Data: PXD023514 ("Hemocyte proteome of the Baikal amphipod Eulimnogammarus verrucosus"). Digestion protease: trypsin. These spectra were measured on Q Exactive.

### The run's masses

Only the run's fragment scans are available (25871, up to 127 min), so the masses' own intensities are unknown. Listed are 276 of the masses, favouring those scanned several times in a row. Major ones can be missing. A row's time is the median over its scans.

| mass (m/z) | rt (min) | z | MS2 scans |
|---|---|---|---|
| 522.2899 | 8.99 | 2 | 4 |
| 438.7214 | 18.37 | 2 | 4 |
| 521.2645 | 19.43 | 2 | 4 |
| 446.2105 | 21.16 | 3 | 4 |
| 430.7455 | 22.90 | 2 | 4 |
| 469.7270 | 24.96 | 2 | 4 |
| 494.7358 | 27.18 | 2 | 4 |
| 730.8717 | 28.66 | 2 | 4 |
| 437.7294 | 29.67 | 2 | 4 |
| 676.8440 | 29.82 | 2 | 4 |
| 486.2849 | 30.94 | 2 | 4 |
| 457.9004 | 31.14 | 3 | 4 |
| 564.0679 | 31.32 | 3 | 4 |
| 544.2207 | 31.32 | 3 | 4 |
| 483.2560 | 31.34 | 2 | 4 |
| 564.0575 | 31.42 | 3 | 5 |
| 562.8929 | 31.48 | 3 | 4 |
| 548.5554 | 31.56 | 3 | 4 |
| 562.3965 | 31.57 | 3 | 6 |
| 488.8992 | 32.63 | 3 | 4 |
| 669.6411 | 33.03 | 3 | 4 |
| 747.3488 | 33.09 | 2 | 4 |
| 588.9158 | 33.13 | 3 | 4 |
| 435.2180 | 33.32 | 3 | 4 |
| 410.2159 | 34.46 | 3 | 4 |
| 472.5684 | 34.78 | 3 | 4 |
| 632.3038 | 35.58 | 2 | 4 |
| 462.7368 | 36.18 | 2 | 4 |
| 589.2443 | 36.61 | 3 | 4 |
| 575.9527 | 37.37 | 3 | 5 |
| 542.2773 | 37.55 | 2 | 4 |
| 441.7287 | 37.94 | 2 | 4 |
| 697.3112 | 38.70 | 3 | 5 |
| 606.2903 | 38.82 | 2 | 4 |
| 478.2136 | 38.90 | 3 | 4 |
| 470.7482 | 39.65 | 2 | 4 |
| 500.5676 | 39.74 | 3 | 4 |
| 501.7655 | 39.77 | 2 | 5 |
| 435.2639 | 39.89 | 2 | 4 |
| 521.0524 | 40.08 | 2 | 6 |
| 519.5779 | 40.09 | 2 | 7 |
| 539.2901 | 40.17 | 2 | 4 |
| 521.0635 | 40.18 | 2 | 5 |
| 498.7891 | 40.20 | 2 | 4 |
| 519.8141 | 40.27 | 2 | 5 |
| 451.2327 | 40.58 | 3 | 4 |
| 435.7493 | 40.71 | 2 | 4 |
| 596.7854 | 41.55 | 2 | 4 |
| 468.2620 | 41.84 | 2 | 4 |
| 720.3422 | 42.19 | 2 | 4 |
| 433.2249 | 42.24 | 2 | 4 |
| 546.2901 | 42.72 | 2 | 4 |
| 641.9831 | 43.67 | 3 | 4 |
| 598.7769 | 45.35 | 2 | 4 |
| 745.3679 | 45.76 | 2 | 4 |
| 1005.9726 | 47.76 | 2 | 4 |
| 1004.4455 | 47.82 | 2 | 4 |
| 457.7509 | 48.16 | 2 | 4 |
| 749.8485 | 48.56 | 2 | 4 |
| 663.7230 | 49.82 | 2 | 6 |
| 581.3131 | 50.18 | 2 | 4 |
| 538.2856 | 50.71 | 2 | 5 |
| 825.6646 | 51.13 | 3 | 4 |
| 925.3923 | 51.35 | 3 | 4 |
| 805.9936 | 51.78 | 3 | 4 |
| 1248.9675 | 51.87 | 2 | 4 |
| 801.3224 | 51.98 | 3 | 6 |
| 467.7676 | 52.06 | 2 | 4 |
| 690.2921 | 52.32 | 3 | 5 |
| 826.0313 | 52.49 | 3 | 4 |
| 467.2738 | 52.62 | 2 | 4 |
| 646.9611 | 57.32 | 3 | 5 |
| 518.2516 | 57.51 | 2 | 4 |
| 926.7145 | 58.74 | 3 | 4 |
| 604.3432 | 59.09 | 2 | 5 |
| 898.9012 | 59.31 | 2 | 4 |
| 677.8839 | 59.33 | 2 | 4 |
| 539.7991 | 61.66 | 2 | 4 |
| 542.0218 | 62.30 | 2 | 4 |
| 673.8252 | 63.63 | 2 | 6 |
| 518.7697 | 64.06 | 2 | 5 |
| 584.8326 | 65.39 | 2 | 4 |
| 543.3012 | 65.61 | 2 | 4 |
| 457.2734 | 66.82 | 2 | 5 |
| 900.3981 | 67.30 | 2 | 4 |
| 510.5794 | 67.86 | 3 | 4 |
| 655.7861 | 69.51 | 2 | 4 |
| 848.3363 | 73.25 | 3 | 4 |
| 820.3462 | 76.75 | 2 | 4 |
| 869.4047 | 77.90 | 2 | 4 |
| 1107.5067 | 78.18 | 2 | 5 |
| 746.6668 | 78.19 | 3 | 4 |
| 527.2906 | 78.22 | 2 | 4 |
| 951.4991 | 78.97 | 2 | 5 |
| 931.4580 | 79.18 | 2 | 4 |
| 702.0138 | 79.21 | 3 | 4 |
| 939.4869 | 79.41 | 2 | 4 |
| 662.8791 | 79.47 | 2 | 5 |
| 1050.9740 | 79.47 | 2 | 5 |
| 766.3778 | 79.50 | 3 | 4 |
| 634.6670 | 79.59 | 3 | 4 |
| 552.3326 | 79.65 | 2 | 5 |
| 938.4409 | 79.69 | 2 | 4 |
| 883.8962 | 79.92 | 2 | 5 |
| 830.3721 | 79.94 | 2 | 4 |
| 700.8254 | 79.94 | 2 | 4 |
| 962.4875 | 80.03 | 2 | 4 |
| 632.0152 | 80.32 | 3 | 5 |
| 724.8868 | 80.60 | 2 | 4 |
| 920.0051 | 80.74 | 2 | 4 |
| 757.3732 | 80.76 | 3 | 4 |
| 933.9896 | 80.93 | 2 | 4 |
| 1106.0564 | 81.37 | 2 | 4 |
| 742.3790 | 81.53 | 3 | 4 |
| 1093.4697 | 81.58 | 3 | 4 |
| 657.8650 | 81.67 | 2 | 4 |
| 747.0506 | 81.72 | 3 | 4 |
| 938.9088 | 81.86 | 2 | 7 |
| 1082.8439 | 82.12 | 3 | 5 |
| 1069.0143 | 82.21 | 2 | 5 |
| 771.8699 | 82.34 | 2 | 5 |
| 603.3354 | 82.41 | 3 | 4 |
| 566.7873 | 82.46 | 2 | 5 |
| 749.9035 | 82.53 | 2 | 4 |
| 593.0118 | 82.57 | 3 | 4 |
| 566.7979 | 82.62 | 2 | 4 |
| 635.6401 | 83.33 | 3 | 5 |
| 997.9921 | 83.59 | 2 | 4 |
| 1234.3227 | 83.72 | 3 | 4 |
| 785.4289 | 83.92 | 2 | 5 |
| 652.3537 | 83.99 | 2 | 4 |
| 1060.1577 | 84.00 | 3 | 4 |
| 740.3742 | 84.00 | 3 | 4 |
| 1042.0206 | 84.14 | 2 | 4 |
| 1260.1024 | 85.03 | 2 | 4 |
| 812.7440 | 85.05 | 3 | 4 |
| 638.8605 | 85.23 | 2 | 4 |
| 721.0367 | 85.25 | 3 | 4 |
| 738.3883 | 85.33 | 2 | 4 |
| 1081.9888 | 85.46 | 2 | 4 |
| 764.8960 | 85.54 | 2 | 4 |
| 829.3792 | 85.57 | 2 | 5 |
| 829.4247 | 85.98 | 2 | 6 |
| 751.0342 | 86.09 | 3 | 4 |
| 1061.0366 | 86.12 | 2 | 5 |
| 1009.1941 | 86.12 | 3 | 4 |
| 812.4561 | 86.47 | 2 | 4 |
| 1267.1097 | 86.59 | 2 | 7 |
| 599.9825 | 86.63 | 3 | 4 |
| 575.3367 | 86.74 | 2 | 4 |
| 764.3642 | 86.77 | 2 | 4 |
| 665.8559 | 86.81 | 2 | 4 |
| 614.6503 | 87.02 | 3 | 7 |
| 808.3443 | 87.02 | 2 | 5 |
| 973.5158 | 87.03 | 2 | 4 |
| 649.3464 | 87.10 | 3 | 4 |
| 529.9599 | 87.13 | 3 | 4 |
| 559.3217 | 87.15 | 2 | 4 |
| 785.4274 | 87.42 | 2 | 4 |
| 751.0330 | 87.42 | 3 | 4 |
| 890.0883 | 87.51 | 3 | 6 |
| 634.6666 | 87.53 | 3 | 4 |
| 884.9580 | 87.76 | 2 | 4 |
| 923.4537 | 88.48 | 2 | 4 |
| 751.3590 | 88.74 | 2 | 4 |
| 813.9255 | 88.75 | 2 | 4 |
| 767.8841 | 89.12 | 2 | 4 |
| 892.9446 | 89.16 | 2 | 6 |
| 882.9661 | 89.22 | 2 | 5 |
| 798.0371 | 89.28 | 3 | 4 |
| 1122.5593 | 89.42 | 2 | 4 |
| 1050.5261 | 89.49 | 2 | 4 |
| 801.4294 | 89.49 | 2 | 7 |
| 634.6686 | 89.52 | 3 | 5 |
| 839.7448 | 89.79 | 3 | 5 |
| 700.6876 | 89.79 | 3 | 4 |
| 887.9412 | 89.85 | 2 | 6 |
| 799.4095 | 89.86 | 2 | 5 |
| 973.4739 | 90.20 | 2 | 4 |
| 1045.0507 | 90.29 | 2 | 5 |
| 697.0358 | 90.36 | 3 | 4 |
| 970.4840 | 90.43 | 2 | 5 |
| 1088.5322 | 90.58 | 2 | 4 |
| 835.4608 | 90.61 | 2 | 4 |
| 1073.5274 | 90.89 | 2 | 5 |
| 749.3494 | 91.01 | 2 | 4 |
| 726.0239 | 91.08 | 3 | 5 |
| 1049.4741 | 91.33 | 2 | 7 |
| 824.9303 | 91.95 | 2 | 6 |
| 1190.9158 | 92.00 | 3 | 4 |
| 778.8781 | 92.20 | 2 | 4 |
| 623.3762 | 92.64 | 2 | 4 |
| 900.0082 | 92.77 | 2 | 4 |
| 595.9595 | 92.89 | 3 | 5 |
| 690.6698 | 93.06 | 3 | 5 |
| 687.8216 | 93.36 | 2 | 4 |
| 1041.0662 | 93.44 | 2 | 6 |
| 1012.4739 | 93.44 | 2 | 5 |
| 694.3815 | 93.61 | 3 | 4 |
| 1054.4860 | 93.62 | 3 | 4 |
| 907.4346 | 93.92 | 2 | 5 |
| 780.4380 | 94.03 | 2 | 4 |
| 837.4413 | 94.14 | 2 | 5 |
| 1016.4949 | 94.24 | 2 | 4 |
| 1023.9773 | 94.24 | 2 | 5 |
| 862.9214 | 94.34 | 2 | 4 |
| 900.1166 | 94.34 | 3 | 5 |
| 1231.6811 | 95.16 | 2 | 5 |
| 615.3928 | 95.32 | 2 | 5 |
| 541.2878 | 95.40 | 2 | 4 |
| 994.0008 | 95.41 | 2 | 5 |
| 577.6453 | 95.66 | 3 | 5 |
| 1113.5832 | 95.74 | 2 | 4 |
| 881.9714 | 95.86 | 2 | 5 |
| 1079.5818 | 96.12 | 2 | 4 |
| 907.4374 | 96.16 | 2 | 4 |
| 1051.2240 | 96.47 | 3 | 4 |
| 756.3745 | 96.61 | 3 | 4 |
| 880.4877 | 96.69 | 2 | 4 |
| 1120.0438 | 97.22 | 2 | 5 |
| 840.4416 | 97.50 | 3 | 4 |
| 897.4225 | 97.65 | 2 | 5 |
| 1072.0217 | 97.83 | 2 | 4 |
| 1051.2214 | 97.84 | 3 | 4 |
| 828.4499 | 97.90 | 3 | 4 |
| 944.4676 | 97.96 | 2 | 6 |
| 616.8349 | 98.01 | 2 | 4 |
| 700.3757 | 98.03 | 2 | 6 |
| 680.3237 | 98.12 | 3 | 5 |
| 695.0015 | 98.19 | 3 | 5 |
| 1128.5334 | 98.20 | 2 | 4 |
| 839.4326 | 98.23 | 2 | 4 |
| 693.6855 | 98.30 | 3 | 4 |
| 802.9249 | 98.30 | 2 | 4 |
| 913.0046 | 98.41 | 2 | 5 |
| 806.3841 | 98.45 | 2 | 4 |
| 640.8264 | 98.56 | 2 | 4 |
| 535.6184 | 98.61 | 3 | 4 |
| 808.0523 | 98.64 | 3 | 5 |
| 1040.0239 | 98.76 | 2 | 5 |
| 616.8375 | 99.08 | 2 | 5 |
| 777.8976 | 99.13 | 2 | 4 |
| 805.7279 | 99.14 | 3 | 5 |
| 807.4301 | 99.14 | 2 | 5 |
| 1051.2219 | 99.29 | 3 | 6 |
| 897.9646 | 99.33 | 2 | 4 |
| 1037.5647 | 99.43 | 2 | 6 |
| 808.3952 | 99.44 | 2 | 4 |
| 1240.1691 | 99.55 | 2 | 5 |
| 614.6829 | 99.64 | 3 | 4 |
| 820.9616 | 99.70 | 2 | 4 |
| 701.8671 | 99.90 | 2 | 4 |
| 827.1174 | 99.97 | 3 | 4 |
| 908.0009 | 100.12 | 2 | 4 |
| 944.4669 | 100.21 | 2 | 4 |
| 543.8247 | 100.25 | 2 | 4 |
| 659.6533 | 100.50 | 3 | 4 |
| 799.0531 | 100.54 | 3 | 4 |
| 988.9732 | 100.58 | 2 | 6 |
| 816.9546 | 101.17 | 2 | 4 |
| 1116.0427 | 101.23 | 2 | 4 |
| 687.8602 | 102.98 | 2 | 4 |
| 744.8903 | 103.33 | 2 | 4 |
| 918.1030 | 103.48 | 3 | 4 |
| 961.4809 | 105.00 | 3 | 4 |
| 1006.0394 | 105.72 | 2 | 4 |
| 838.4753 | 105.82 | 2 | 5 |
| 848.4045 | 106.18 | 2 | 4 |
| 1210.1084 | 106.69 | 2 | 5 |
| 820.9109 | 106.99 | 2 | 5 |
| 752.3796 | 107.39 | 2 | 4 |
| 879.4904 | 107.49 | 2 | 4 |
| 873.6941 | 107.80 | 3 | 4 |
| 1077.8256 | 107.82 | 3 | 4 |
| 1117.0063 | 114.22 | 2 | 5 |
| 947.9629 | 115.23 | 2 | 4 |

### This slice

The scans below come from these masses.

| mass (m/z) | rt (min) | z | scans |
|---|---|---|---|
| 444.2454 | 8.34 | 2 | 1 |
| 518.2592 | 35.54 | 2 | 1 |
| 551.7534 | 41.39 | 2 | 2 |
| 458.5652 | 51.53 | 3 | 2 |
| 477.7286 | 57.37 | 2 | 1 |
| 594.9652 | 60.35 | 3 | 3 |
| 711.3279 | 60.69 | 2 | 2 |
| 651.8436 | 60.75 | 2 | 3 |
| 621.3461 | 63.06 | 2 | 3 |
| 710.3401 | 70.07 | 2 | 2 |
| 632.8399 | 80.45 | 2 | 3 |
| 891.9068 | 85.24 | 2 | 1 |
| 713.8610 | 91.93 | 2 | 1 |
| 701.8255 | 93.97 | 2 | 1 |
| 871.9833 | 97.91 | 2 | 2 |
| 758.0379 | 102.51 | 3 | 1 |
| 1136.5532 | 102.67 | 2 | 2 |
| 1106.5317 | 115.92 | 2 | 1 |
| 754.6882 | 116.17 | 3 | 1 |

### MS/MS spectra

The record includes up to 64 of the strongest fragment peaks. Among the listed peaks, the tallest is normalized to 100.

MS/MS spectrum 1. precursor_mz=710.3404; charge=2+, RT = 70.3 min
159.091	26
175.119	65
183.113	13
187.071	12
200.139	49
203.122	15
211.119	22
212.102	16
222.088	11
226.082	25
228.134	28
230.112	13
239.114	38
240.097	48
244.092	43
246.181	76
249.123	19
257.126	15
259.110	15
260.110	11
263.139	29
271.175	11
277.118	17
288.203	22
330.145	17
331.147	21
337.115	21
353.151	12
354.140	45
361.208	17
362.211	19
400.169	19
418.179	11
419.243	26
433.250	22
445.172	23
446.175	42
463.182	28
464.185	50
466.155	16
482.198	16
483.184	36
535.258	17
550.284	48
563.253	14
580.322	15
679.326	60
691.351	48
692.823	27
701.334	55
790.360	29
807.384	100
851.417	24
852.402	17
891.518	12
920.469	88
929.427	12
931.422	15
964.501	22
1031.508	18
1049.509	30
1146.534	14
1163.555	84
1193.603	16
Fragment annotation: y1 +R (175.12), y2 +I (288.20), y3 +M (419.24), y4 +M (550.28), y5 +E (679.33), y6 +Q (807.38), y7 +L (920.47), y8 +E (1049.51), y9 +N (1163.56), b2 +QQ (257.13), y2-NH3 (271.18), y6-NH3 (790.36), y8-H2O (1031.51), y9-NH3 (1146.53), b2-H2O (239.11), b2-NH3 (240.10), b3-NH3 (354.14), b4-H2O (482.20), b4-NH3 (483.18), p-H2O^2 (701.33), int(NE-H2O) (226.08), int(NE) (244.09)
Interpretation: QQNELQEMMIR, near certain, 99%

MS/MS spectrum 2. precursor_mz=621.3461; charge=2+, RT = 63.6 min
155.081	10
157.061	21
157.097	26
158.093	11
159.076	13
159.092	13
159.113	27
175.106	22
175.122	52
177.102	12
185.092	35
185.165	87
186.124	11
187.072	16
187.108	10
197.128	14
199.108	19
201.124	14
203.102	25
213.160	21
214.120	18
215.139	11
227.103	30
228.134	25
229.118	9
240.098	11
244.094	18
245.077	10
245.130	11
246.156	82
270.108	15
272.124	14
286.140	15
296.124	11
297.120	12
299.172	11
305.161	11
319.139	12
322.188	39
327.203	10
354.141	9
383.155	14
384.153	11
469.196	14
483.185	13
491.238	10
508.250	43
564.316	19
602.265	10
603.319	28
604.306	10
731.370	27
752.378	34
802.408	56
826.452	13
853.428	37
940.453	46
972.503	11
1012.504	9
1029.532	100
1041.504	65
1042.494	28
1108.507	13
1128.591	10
Fragment annotation: y1 +R (175.12), y2 +A (246.16), y5 +EID (603.32), y6 +Q (731.37), y7 +A (802.41), y9 +GL (972.50), y10 +G (1029.53), y11 +V (1128.59), b2 +LV (213.16), b4 +GG (327.20), y1-NH3 (158.09), y10-NH3 (1012.50), a2 (185.17), int(VGG) (214.12), int(GGL) (228.13), int(GGLA) (299.17)
Interpretation: LVGGLAQEIDAR, near certain, 99%

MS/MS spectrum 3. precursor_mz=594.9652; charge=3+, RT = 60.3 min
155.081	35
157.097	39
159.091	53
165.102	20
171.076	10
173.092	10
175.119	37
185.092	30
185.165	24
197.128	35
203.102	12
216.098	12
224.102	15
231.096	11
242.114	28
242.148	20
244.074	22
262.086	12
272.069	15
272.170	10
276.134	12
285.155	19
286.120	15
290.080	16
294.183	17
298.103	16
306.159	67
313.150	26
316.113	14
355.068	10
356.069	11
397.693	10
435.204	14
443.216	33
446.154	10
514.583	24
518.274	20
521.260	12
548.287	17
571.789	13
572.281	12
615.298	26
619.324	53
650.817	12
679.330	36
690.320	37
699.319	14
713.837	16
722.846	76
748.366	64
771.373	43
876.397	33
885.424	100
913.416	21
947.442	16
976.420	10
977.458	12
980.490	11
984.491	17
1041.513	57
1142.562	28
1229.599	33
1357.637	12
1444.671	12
Fragment annotation: y1 +R (175.12), y2 +M (306.16), y3 +E (435.20), y4 +L (548.29), y5 +A (619.32), y6 +E (748.37), y7 +H (885.42), y7^2 (443.22), y8 +V (984.49), y9 +G (1041.51), y9^2 (521.26), y10 +T (1142.56), y10^2 (571.79), y11 +S (1229.60), y11^2 (615.30), y12^2 +A (650.82), y13 +G (1357.64), y13^2 (679.33), y14 +S (1444.67), y14^2 (722.85), y15^2 +P (771.37), y15^3 (514.58), b3 +AAV (242.15), y14-H2O^2 (713.84), int(GV) (157.10), int(PS) (185.09), int(VP) (197.13), int(SGA) (216.10), int(PSG-H2O) (224.10), int(PSG) (242.11), int(PSGA) (313.15)
Interpretation: AAVPSGASTGVHEALEMR, near certain, 99%

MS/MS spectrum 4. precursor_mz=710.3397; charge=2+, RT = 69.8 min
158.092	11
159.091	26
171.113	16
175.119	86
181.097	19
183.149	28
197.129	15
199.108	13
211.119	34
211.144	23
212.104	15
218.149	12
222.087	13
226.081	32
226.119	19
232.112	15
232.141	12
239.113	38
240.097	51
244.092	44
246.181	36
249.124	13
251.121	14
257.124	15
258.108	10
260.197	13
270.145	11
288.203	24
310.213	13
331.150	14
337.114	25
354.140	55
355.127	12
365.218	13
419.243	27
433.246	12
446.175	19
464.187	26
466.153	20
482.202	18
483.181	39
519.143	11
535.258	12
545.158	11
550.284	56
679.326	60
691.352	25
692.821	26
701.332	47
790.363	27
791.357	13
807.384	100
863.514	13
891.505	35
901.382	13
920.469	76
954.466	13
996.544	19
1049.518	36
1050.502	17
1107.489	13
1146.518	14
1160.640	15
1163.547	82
Same precursor as scan 1. Shared peaks include that scan's y2, y3, y4, y5, y6, y7, y8 and y9.
Fragment annotation: y1 +R (175.12), y2 +I (288.20), y3 +M (419.24), y4 +M (550.28), y5 +E (679.33), y6 +Q (807.38), y7 +L (920.47), y8 +E (1049.52), y9 +N (1163.55), b2 +QQ (257.12), y1-NH3 (158.09), y6-NH3 (790.36), y9-NH3 (1146.52), b2-H2O (239.11), b2-NH3 (240.10), b3-NH3 (354.14), b4-H2O (482.20), b4-NH3 (483.18), p-H2O^2 (701.33), int(NE-H2O) (226.08), int(NE) (244.09), int(QE) (258.11)
Interpretation: QQNELQEMMIR, near certain, 99%

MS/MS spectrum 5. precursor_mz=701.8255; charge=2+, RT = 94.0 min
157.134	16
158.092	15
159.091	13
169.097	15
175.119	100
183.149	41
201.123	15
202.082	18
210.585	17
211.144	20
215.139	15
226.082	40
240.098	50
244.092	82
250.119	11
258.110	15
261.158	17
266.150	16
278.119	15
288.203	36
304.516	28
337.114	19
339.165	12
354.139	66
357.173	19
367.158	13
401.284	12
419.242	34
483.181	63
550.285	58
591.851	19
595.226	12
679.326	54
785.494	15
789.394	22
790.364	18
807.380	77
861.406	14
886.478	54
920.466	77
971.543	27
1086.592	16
Relative to scan 4, the neutral mass is about 17.03 Da lighter. The peaks in common include that scan's y1, y2, y3, y4, y5, y6 and y7. Shifted by that mass: that scan's b2 to 240.10.
Fragment annotation: y1 +R (175.12), y2 +I (288.20), y3 +M (419.24), y4 +M (550.29), y5 +E (679.33), y6 +Q (807.38), y7 +L (920.47), b2 +(-17.03)-QQ (240.10), b3 +N (354.14), b4 +E (483.18), y1-NH3 (158.09), y6-NH3 (790.36), b3-NH3 (337.11), int(NE-H2O) (226.08), int(NE) (244.09), int(QE) (258.11), int(NEL-H2O) (339.17), int(NEL) (357.17)
Interpretation: (-17.03)-QQNELQEMMIR, near certain, 99%

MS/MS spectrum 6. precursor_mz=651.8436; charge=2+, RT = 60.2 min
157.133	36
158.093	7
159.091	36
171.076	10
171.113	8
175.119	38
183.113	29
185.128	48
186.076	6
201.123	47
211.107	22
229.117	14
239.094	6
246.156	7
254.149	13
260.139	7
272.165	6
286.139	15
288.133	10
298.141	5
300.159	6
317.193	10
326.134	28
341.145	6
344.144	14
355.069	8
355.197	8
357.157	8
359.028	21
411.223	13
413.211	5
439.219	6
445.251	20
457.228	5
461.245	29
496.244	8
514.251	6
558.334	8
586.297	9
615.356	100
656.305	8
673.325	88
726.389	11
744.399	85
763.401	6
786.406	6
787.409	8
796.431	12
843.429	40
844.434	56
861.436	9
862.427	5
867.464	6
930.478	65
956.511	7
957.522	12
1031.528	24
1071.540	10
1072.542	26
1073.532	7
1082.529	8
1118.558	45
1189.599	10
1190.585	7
Fragment annotation: y1 +R (175.12), y4 +QTG (461.25), y6 +PD (673.33), y7 +I (786.41), y8 +G (843.43), y9 +I (956.51), y10 +D (1071.54), b2 +EV (229.12), b3 +D (344.14), b4 +I (457.23), b5 +G (514.25), y1-NH3 (158.09), y6-NH3 (656.31), y8-H2O^2 (413.21), b2-H2O (211.11), b3-H2O (326.13), b4-H2O (439.22), b5-H2O (496.24), a2 (201.12), int(DIG) (286.14), int(PDQ) (341.15), y7 13C (787.41), y8 13C (844.43), y9 13C (957.52), y10 13C (1072.54)
Interpretation: EVDIGIPDQTGR with an M+3 precursor, very likely, 90%

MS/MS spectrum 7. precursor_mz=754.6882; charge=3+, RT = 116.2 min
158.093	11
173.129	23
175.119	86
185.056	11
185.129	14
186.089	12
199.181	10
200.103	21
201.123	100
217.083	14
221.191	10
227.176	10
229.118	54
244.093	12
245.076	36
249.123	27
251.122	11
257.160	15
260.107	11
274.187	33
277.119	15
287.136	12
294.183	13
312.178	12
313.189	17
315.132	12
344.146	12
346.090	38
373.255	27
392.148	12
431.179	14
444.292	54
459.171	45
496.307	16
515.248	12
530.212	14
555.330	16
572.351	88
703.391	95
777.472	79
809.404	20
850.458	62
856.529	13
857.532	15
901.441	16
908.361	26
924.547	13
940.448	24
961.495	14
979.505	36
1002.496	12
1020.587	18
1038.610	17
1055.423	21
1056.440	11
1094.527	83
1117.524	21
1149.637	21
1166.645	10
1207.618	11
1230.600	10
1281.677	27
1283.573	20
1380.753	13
Fragment annotation: y1 +R (175.12), y2 +V (274.19), y3 +V (373.26), y4 +A (444.29), y5 +Q (572.35), y6 +M (703.39), y7 +F (850.46), y8 +E (979.51), y9 +D (1094.53), y10 +I (1207.62), b2 +VT (201.12), b5 +GQE (515.25), b8 +YDD (908.36), b9 +F (1055.42), y1-NH3 (158.09), y2-NH3 (257.16), y5-NH3 (555.33), y8-H2O (961.50), a2 (173.13), int(GQ) (186.09), int(QA) (200.10), int(DE-CO) (217.08), int(ID) (229.12), int(DE) (245.08), int(EF-CO) (249.12), int(MQ) (260.11), int(EF) (277.12), int(TGQ) (287.14), int(GQE) (315.13), int(DEF) (392.15)
Interpretation: VTGQEYDDFIDEFMQAVVR, near certain, 99%

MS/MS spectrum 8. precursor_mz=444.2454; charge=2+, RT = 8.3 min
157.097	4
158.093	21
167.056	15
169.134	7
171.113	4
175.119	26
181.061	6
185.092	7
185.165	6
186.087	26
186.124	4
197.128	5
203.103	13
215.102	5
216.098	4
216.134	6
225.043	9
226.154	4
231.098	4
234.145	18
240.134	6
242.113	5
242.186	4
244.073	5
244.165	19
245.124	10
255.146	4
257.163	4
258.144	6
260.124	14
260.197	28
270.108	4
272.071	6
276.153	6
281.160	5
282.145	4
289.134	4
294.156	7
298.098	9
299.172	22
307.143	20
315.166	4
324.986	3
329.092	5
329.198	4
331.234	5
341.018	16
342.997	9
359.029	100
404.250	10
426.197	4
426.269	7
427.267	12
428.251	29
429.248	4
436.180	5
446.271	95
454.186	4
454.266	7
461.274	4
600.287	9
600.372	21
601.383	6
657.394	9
Fragment annotation: no ion series assigned
Interpretation: not identified

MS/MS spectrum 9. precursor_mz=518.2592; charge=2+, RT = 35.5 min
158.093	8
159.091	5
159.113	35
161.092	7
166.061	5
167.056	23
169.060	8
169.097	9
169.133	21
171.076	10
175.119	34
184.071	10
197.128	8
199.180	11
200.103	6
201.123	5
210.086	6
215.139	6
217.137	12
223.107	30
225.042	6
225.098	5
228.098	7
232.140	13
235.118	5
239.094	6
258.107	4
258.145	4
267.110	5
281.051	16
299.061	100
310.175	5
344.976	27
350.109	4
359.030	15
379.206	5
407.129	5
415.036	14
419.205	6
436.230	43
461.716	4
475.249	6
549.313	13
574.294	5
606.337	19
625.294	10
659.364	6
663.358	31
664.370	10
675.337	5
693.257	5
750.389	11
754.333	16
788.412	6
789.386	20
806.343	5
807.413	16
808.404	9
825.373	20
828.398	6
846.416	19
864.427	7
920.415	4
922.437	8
Fragment annotation: y1 +R (175.12), y5 (625.29), y6 +E (754.33), y7 +A (825.37), y8^2 +P (461.72), y1-NH3 (158.09)
Interpretation: LPAEAESYR, very likely, 90%

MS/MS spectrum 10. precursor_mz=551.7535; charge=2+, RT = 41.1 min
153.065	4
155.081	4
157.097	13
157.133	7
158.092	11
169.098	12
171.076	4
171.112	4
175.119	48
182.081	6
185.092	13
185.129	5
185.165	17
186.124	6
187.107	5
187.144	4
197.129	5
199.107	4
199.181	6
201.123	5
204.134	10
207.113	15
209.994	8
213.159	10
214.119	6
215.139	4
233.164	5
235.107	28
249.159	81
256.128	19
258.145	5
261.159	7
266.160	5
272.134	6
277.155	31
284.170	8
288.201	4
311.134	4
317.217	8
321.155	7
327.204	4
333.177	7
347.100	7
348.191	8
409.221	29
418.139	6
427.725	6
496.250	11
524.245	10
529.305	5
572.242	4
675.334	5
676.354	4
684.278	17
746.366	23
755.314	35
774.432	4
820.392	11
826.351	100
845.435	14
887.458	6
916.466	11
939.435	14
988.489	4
Fragment annotation: y1 +R (175.12), y3 +AY (409.22), y4 +D (524.25), y5 +C(+57.02) (684.28), y6 +A (755.31), y7 +A (826.35), y8 +L (939.44), b2 +YL (277.16), b3 +A (348.19), y1-NH3 (158.09), y2-NH3 (321.16), a2 (249.16), int(LA-CO) (157.13), int(LA) (185.13), int(AY-CO) (207.11), int(AY) (235.11), int(AC(+57.02)D) (347.10), int(AAC(+57.02)D) (418.14)
Interpretation: YLAAC(+57.02)DAYR, near certain, 99%

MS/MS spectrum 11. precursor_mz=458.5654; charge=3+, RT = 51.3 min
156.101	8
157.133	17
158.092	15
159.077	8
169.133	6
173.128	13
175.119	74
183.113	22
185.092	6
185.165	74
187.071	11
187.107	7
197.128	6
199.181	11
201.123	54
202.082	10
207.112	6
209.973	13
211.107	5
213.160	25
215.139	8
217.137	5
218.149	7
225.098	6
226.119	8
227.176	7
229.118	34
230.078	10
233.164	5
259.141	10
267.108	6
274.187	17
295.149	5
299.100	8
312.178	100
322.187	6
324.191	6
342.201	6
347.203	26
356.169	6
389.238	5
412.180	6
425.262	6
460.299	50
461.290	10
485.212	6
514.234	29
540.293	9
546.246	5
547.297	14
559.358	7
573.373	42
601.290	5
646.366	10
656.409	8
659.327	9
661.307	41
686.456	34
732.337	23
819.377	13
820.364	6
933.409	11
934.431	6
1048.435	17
Fragment annotation: y1 +R (175.12), y2 +H (312.18), y4 +SD (514.23), y5 +F (661.31), y6 +A (732.34), y7 +S (819.38), y8 +N (933.41), y9 +D (1048.44), b2 +IV (213.16), y1-NH3 (158.09), y2-NH3 (295.15), a2 (185.17), int(SA) (159.08), int(LD-CO) (201.12), int(NS) (202.08), int(LD) (229.12), int(DN) (230.08)
Interpretation: IVLDNSAFSDHR, near certain, 99%

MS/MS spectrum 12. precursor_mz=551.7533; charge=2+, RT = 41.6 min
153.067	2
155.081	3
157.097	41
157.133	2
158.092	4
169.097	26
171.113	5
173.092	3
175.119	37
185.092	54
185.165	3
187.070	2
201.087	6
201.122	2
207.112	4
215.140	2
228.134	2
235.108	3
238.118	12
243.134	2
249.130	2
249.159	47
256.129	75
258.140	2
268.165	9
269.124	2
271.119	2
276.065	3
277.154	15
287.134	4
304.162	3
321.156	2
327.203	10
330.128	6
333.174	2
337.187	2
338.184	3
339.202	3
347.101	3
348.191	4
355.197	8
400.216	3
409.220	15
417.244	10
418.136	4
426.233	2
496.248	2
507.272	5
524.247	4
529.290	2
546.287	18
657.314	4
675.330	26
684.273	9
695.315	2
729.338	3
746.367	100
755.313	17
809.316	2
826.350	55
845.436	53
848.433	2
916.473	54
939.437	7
Same precursor as scan 10. The peaks in common include that scan's b3, y1, y3, y4, y5, y6, y7 and y8.
Fragment annotation: y1 +R (175.12), y2 +Y (338.18), y3 +A (409.22), y4 +D (524.25), y5 +C(+57.02) (684.27), y6 +A (755.31), y7 +A (826.35), y8 +L (939.44), b2 +YL (277.15), b3 +A (348.19), y1-NH3 (158.09), y2-NH3 (321.16), y7-NH3 (809.32), a2 (249.16), int(AC(+57.02)D) (347.10), int(AAC(+57.02)D) (418.14)
Interpretation: YLAAC(+57.02)DAYR, near certain, 99%

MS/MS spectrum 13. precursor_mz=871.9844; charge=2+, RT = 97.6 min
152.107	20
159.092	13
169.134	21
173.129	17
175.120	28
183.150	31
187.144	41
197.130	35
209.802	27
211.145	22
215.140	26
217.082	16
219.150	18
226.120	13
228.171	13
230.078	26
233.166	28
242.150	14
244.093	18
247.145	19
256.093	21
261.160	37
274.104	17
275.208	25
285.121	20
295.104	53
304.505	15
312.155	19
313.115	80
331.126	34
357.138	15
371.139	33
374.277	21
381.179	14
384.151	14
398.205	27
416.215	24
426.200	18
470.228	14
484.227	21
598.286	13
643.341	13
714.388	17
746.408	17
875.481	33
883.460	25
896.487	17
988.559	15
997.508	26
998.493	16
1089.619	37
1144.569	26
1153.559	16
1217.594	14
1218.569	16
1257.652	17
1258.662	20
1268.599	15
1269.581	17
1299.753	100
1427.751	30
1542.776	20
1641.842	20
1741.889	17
Fragment annotation: y8 (875.48), y9 +I (988.56), y10 +T (1089.62), y12 +PI (1299.75), b3 +EGG (244.09), b4 +S (331.13), y6-H2O (643.34), b4-H2O (313.12), b5-H2O (426.20)
Interpretation: EGGSIPITITLQEVTGK, very likely, 90%

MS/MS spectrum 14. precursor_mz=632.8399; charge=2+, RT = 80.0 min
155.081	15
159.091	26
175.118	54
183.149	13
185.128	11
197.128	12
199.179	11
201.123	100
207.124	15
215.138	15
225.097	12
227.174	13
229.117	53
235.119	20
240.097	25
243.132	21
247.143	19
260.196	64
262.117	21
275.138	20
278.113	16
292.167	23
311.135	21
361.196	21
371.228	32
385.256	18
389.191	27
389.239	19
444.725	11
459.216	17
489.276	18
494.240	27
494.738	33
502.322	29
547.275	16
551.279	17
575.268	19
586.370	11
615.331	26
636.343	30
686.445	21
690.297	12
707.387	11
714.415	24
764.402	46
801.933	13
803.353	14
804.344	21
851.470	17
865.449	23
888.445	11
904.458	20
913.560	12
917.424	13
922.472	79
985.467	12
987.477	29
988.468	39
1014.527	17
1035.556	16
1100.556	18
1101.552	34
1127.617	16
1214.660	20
Fragment annotation: y1 +R (175.12), y4 +SQV (489.28), y5 +F (636.34), y6 +A (707.39), y7 +G (764.40), y8 +T (865.45), y9 +G (922.47), y10 +L (1035.56), b2 +DL (229.12), y9-H2O (904.46), a2 (201.12)
Interpretation: DLLGTGAFSQVR with an M+1 precursor, near certain, 99%

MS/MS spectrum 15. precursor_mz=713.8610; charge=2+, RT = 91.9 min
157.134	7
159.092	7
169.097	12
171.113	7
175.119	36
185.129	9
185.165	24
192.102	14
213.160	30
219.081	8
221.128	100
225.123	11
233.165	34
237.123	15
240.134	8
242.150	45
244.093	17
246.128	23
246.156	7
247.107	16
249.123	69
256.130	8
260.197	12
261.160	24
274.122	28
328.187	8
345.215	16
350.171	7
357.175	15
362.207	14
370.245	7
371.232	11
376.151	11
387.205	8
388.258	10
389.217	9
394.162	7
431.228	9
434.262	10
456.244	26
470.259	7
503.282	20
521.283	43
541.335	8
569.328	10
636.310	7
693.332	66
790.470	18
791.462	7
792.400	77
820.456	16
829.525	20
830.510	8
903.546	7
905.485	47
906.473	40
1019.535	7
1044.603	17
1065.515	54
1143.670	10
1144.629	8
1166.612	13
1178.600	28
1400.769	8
Fragment annotation: y1 +R (175.12), y2 +A (246.16), y4 +QF (521.28), y5 +D (636.31), y6 +G (693.33), y7 +V (792.40), y8 +I (905.49), y9 +C(+57.02) (1065.52), y10 +L (1178.60), b2 +TF (249.12), b3 +L (362.21), a2 (221.13), int(IV-CO) (185.17), int(IV) (213.16), int(FL-CO) (233.17), int(DQ) (244.09), int(LC(+57.02)-CO) (246.13), int(FL) (261.16), int(LC(+57.02)) (274.12), int(LC(+57.02)I) (387.21)
Interpretation: TFLC(+57.02)IVGDQFAR, near certain, 99%

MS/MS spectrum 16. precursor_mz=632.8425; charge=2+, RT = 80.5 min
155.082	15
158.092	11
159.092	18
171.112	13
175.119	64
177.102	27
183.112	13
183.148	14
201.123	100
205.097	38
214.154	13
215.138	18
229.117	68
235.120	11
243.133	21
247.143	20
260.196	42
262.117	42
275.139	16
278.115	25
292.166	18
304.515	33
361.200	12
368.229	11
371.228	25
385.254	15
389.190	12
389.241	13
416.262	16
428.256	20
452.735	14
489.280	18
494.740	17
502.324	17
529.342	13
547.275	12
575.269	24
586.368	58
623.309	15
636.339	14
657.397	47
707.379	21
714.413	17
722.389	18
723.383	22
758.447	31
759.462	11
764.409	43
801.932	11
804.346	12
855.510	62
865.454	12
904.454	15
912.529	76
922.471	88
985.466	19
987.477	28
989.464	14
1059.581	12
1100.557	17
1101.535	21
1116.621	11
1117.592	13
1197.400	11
Fragment annotation: y1 +R (175.12), y4 +SQV (489.28), y5 +F (636.34), y6 +A (707.38), y7 +G (764.41), y8 +T (865.45), y9 +G (922.47), b2 +DL (229.12), y1-NH3 (158.09), y9-H2O (904.45), y9-H2O^2 (452.74), a2 (201.12)
Interpretation: DLLGTGAFSQVR with an M+1 precursor, near certain, 99%

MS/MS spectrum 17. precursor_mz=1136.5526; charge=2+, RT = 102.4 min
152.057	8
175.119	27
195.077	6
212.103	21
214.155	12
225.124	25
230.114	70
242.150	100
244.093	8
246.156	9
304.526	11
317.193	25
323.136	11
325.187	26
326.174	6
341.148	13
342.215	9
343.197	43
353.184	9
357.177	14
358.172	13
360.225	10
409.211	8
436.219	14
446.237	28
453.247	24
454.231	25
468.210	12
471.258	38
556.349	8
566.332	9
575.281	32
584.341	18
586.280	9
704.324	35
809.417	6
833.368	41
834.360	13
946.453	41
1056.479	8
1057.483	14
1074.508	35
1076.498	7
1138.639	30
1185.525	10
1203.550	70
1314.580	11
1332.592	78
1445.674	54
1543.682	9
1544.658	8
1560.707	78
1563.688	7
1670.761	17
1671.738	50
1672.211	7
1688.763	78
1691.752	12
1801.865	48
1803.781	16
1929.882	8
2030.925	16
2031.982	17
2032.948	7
Fragment annotation: y1 +R (175.12), y2 +A (246.16), y3 +A (317.19), y4 +E (446.24), y5 +E (575.28), y6 +E (704.32), y7 +E (833.37), y8 +L (946.45), y9 +Q (1074.51), y10 +E (1203.55), y11 +E (1332.59), y12 +L (1445.67), y13 +D (1560.71), y14 +Q (1688.76), y15 +I (1801.87), b2 +LQ (242.15), b3 +T (343.20), b4 +Q (471.26), b5 +I (584.34), y9-NH3 (1057.48), y11-H2O (1314.58), y13-NH3 (1543.68), y14-H2O (1670.76), y14-NH3 (1671.74), b2-NH3 (225.12), b3-H2O (325.19), b3-NH3 (326.17), b4-H2O (453.25), b4-NH3 (454.23), b5-H2O (566.33), b7-H2O (809.42), a2 (214.16), a5 (556.35), int(QT-H2O) (212.10), int(QT) (230.11), int(QD) (244.09), int(IQD) (357.18), int(QTQ) (358.17)
Interpretation: LQTQIQDLEEQLEEEEAAR, near certain, 99%

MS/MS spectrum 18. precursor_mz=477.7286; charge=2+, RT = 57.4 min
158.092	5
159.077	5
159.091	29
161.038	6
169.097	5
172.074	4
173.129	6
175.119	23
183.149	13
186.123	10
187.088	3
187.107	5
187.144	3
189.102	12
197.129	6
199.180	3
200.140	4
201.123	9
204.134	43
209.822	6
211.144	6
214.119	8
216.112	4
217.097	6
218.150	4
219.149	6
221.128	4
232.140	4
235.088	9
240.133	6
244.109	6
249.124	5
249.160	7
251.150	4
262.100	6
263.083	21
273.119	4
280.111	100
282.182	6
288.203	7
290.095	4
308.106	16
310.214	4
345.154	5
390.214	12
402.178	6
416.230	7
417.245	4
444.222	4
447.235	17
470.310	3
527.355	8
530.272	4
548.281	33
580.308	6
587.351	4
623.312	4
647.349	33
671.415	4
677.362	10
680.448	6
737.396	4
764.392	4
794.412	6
Fragment annotation: y2 +GK (204.13), y3 +W (390.21), y4 +G (447.24), y5 +T (548.28), y6 +V (647.35), y7 +F (794.41), b2 +C(+57.02)F (308.11), y2-H2O (186.12), y2-NH3 (187.11), y5-H2O (530.27), b2-H2O (290.10), a2 (280.11), int(TG) (159.08), int(VT-CO) (173.13), int(VT) (201.12), int(GW-CO) (216.11), int(GW) (244.11), int(TGW) (345.15), int(TGWG) (402.18), int(VTGW) (444.22), W immonium (159.09)
Interpretation: C(+57.02)FVTGWGK, near certain, 99%

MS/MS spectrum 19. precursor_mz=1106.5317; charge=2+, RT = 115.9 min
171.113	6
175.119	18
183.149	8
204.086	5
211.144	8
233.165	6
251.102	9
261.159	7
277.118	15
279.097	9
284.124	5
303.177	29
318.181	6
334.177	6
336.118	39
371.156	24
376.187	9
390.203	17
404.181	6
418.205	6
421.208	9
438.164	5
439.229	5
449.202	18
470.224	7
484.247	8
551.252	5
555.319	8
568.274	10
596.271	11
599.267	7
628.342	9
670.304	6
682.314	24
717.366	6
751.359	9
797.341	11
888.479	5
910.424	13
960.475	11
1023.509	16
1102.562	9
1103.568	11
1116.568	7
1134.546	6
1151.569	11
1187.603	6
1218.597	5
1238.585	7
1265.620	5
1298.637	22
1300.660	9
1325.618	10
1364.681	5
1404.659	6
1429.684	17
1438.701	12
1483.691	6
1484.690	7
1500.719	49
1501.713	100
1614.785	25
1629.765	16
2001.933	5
Fragment annotation: y1 +R (175.12), y3 +YT (439.23), y4 +E (568.27), y5 +N (682.31), y6 +D (797.34), y7 +L (910.42), y8 +L (1023.51), y9 +Q (1151.57), y10 +F (1298.64), y11 +M (1429.68), y12 +A (1500.72), y13 +E (1629.77), y17 (2001.93), b2 +LP (211.14), b5 +TGD (484.25), y4-NH3 (551.25), y9-NH3 (1134.55), y12-NH3 (1483.69), a2 (183.15), int(PTGD) (371.16), int(PTGDV) (470.22), int(PTGDVE) (599.27), y12-NH3 13C (1484.69)
Interpretation: LPTGDVEAMFQLLDNEYTR, near certain, 99%

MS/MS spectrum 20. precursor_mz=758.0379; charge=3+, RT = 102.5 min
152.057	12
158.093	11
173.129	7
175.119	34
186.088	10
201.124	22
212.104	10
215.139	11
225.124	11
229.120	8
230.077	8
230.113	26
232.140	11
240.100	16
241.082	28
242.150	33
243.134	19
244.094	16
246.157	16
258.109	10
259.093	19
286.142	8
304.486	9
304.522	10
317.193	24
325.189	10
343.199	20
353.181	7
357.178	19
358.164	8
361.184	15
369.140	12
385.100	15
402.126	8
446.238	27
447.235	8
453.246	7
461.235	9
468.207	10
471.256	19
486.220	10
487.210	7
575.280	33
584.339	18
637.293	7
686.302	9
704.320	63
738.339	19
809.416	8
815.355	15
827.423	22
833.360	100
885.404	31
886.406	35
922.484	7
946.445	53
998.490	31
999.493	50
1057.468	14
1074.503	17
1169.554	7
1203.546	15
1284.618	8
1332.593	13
The same neutral mass as scan 17, in a different charge state and at about the same time. The peaks in common include that scan's y4, y5, y6, y7, y8, y9, y10 and y11.
Fragment annotation: y1 +R (175.12), y2 +A (246.16), y3 +A (317.19), y4 +E (446.24), y5 +E (575.28), y6 +E (704.32), y7 +E (833.36), y8 +L (946.45), y9 +Q (1074.50), y10 +E (1203.55), y11 +E (1332.59), b2 +LQ (242.15), b3 +T (343.20), b4 +Q (471.26), b5 +I (584.34), b7 +QD (827.42), y1-NH3 (158.09), y6-H2O (686.30), y7-H2O (815.36), y9-NH3 (1057.47), b2-NH3 (225.12), b3-H2O (325.19), b4-H2O (453.25), b7-H2O (809.42), int(DL-CO) (201.12), int(QT-H2O) (212.10), int(LE-CO) (215.14), int(DL) (229.12), int(QT) (230.11), int(EQ-H2O) (240.10), int(EE-H2O) (241.08), int(LE) (243.13), int(QD) (244.09), int(EQ) (258.11), int(EE) (259.09), int(IQD) (357.18), int(QDLE) (486.22)
Interpretation: LQTQIQDLEEQLEEEEAAR, near certain, 99%

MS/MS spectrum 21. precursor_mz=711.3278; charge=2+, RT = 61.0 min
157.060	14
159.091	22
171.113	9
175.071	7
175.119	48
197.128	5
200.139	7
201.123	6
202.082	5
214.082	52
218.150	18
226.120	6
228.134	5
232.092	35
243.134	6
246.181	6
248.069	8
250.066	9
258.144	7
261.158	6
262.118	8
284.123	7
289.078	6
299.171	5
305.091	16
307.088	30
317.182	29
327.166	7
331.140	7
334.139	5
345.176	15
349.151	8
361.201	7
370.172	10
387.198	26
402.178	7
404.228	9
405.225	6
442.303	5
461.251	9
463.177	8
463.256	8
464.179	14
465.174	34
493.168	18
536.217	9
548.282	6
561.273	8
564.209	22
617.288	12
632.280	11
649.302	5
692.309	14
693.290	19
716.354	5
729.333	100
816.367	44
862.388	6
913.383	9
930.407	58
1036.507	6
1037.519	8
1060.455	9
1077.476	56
Fragment annotation: y1 +R (175.12), y3 +PD (387.20), y6 +GGM (632.28), y7 +P (729.33), y8 +S (816.37), y9 +N (930.41), y10 +F (1077.48), b2 +SS (175.07), b3 +G (232.09), b4 +L (345.18), y3-NH3 (370.17), y9-NH3 (913.38), y10-NH3 (1060.46), b2-H2O (157.06), b3-H2O (214.08), b4-H2O (327.17), a4 (317.18), int(GL) (171.11), int(NS) (202.08), int(SGL) (258.14), int(LF) (261.16), int(FN) (262.12), int(FNS-H2O) (331.14), int(FNS) (349.15)
Interpretation: SSGLFNSPGGMPDR, near certain, 99%

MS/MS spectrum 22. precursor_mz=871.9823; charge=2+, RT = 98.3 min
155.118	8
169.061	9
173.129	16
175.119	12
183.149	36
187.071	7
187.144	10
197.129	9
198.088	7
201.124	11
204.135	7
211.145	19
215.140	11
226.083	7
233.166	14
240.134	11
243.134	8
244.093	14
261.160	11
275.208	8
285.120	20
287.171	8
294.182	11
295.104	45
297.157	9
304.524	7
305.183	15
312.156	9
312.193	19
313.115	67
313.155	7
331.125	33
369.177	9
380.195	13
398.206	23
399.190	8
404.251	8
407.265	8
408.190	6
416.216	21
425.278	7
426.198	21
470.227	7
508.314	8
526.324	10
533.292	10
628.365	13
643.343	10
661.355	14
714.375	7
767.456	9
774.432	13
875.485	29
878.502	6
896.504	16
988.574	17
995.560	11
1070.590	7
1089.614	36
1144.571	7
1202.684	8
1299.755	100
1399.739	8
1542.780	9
Same precursor as scan 13. The peaks in common include scan 13's b3, b4, y8, y9, y10 and y12.
Fragment annotation: y2 +GK (204.14), y3 +T (305.18), y4 +V (404.25), y5 +E (533.29), y6 +Q (661.36), y7 +L (774.43), y8 +T (875.49), y9 +I (988.57), y10 +T (1089.61), y11 +I (1202.68), y12 +P (1299.76), b2 +EG (187.07), b3 +G (244.09), b4 +S (331.13), y3-H2O (287.17), y6-H2O (643.34), b2-H2O (169.06), b3-H2O (226.08), b4-H2O (313.12), b5-H2O (426.20), int(SI-CO) (173.13), int(IP-CO) (183.15), int(IT-CO) (187.14), int(IT-H2O) (197.13), int(SI) (201.12), int(IP) (211.15), int(IT) (215.14), int(PIT-H2O) (294.18), int(PIT) (312.19), int(IPIT) (425.28), int(PITIT) (526.32)
Interpretation: EGGSIPITITLQEVTGK, near certain, 99%

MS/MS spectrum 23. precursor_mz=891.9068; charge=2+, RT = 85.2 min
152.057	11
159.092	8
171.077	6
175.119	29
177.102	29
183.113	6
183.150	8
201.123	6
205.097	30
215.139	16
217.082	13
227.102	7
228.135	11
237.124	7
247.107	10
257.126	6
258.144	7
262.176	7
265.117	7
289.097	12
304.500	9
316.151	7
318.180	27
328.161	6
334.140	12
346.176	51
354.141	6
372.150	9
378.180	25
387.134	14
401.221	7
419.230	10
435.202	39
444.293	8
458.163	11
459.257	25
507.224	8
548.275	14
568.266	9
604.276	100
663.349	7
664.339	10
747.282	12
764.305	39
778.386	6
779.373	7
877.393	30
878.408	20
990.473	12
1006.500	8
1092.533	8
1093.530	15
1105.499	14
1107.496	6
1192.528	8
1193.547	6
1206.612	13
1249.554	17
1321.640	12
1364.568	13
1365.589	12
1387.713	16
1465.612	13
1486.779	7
Fragment annotation: y3 +C(+57.02)AK (378.18), y4 +E (507.22), y5 +P (604.28), y6 +C(+57.02) (764.31), y7 +L (877.39), y8 +I (990.47), y9 +D (1105.50), y10 +S (1192.53), y11 +G (1249.55), y12 +D (1364.57), y13 +T (1465.61), b2 +GF (205.10), b3 +I (318.18), b4 +T (419.23), y2-NH3 (201.12), y6-NH3 (747.28), b4-H2O (401.22), a2 (177.10), int(IT) (215.14), int(TD) (217.08), int(PE) (227.10), int(SDI) (316.15), int(C(+57.02)PE) (387.13)
Interpretation: GFITDGSDILC(+57.02)PEC(+57.02)AK, near certain, 99%

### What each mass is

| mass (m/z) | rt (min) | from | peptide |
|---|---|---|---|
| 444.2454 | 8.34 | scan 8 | unknown |
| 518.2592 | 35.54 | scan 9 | LPAEAESYR |
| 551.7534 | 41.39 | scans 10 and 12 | YLAAC(+57.02)DAYR |
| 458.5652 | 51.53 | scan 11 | IVLDNSAFSDHR |
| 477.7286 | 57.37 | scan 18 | C(+57.02)FVTGWGK |
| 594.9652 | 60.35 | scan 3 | AAVPSGASTGVHEALEMR |
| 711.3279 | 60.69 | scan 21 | SSGLFNSPGGMPDR |
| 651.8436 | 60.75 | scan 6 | EVDIGIPDQTGR with an M+3 precursor |
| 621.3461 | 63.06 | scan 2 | LVGGLAQEIDAR |
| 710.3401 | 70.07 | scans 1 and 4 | QQNELQEMMIR |
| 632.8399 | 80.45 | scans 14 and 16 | DLLGTGAFSQVR with an M+1 precursor |
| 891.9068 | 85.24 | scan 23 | GFITDGSDILC(+57.02)PEC(+57.02)AK |
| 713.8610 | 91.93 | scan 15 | TFLC(+57.02)IVGDQFAR |
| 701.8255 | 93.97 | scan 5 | (-17.03)-QQNELQEMMIR |
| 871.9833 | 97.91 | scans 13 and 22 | EGGSIPITITLQEVTGK |
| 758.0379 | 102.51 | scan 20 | LQTQIQDLEEQLEEEEAAR |
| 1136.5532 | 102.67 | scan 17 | LQTQIQDLEEQLEEEEAAR |
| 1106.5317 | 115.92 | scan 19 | LPTGDVEAMFQLLDNEYTR |
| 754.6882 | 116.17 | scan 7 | VTGQEYDDFIDEFMQAVVR |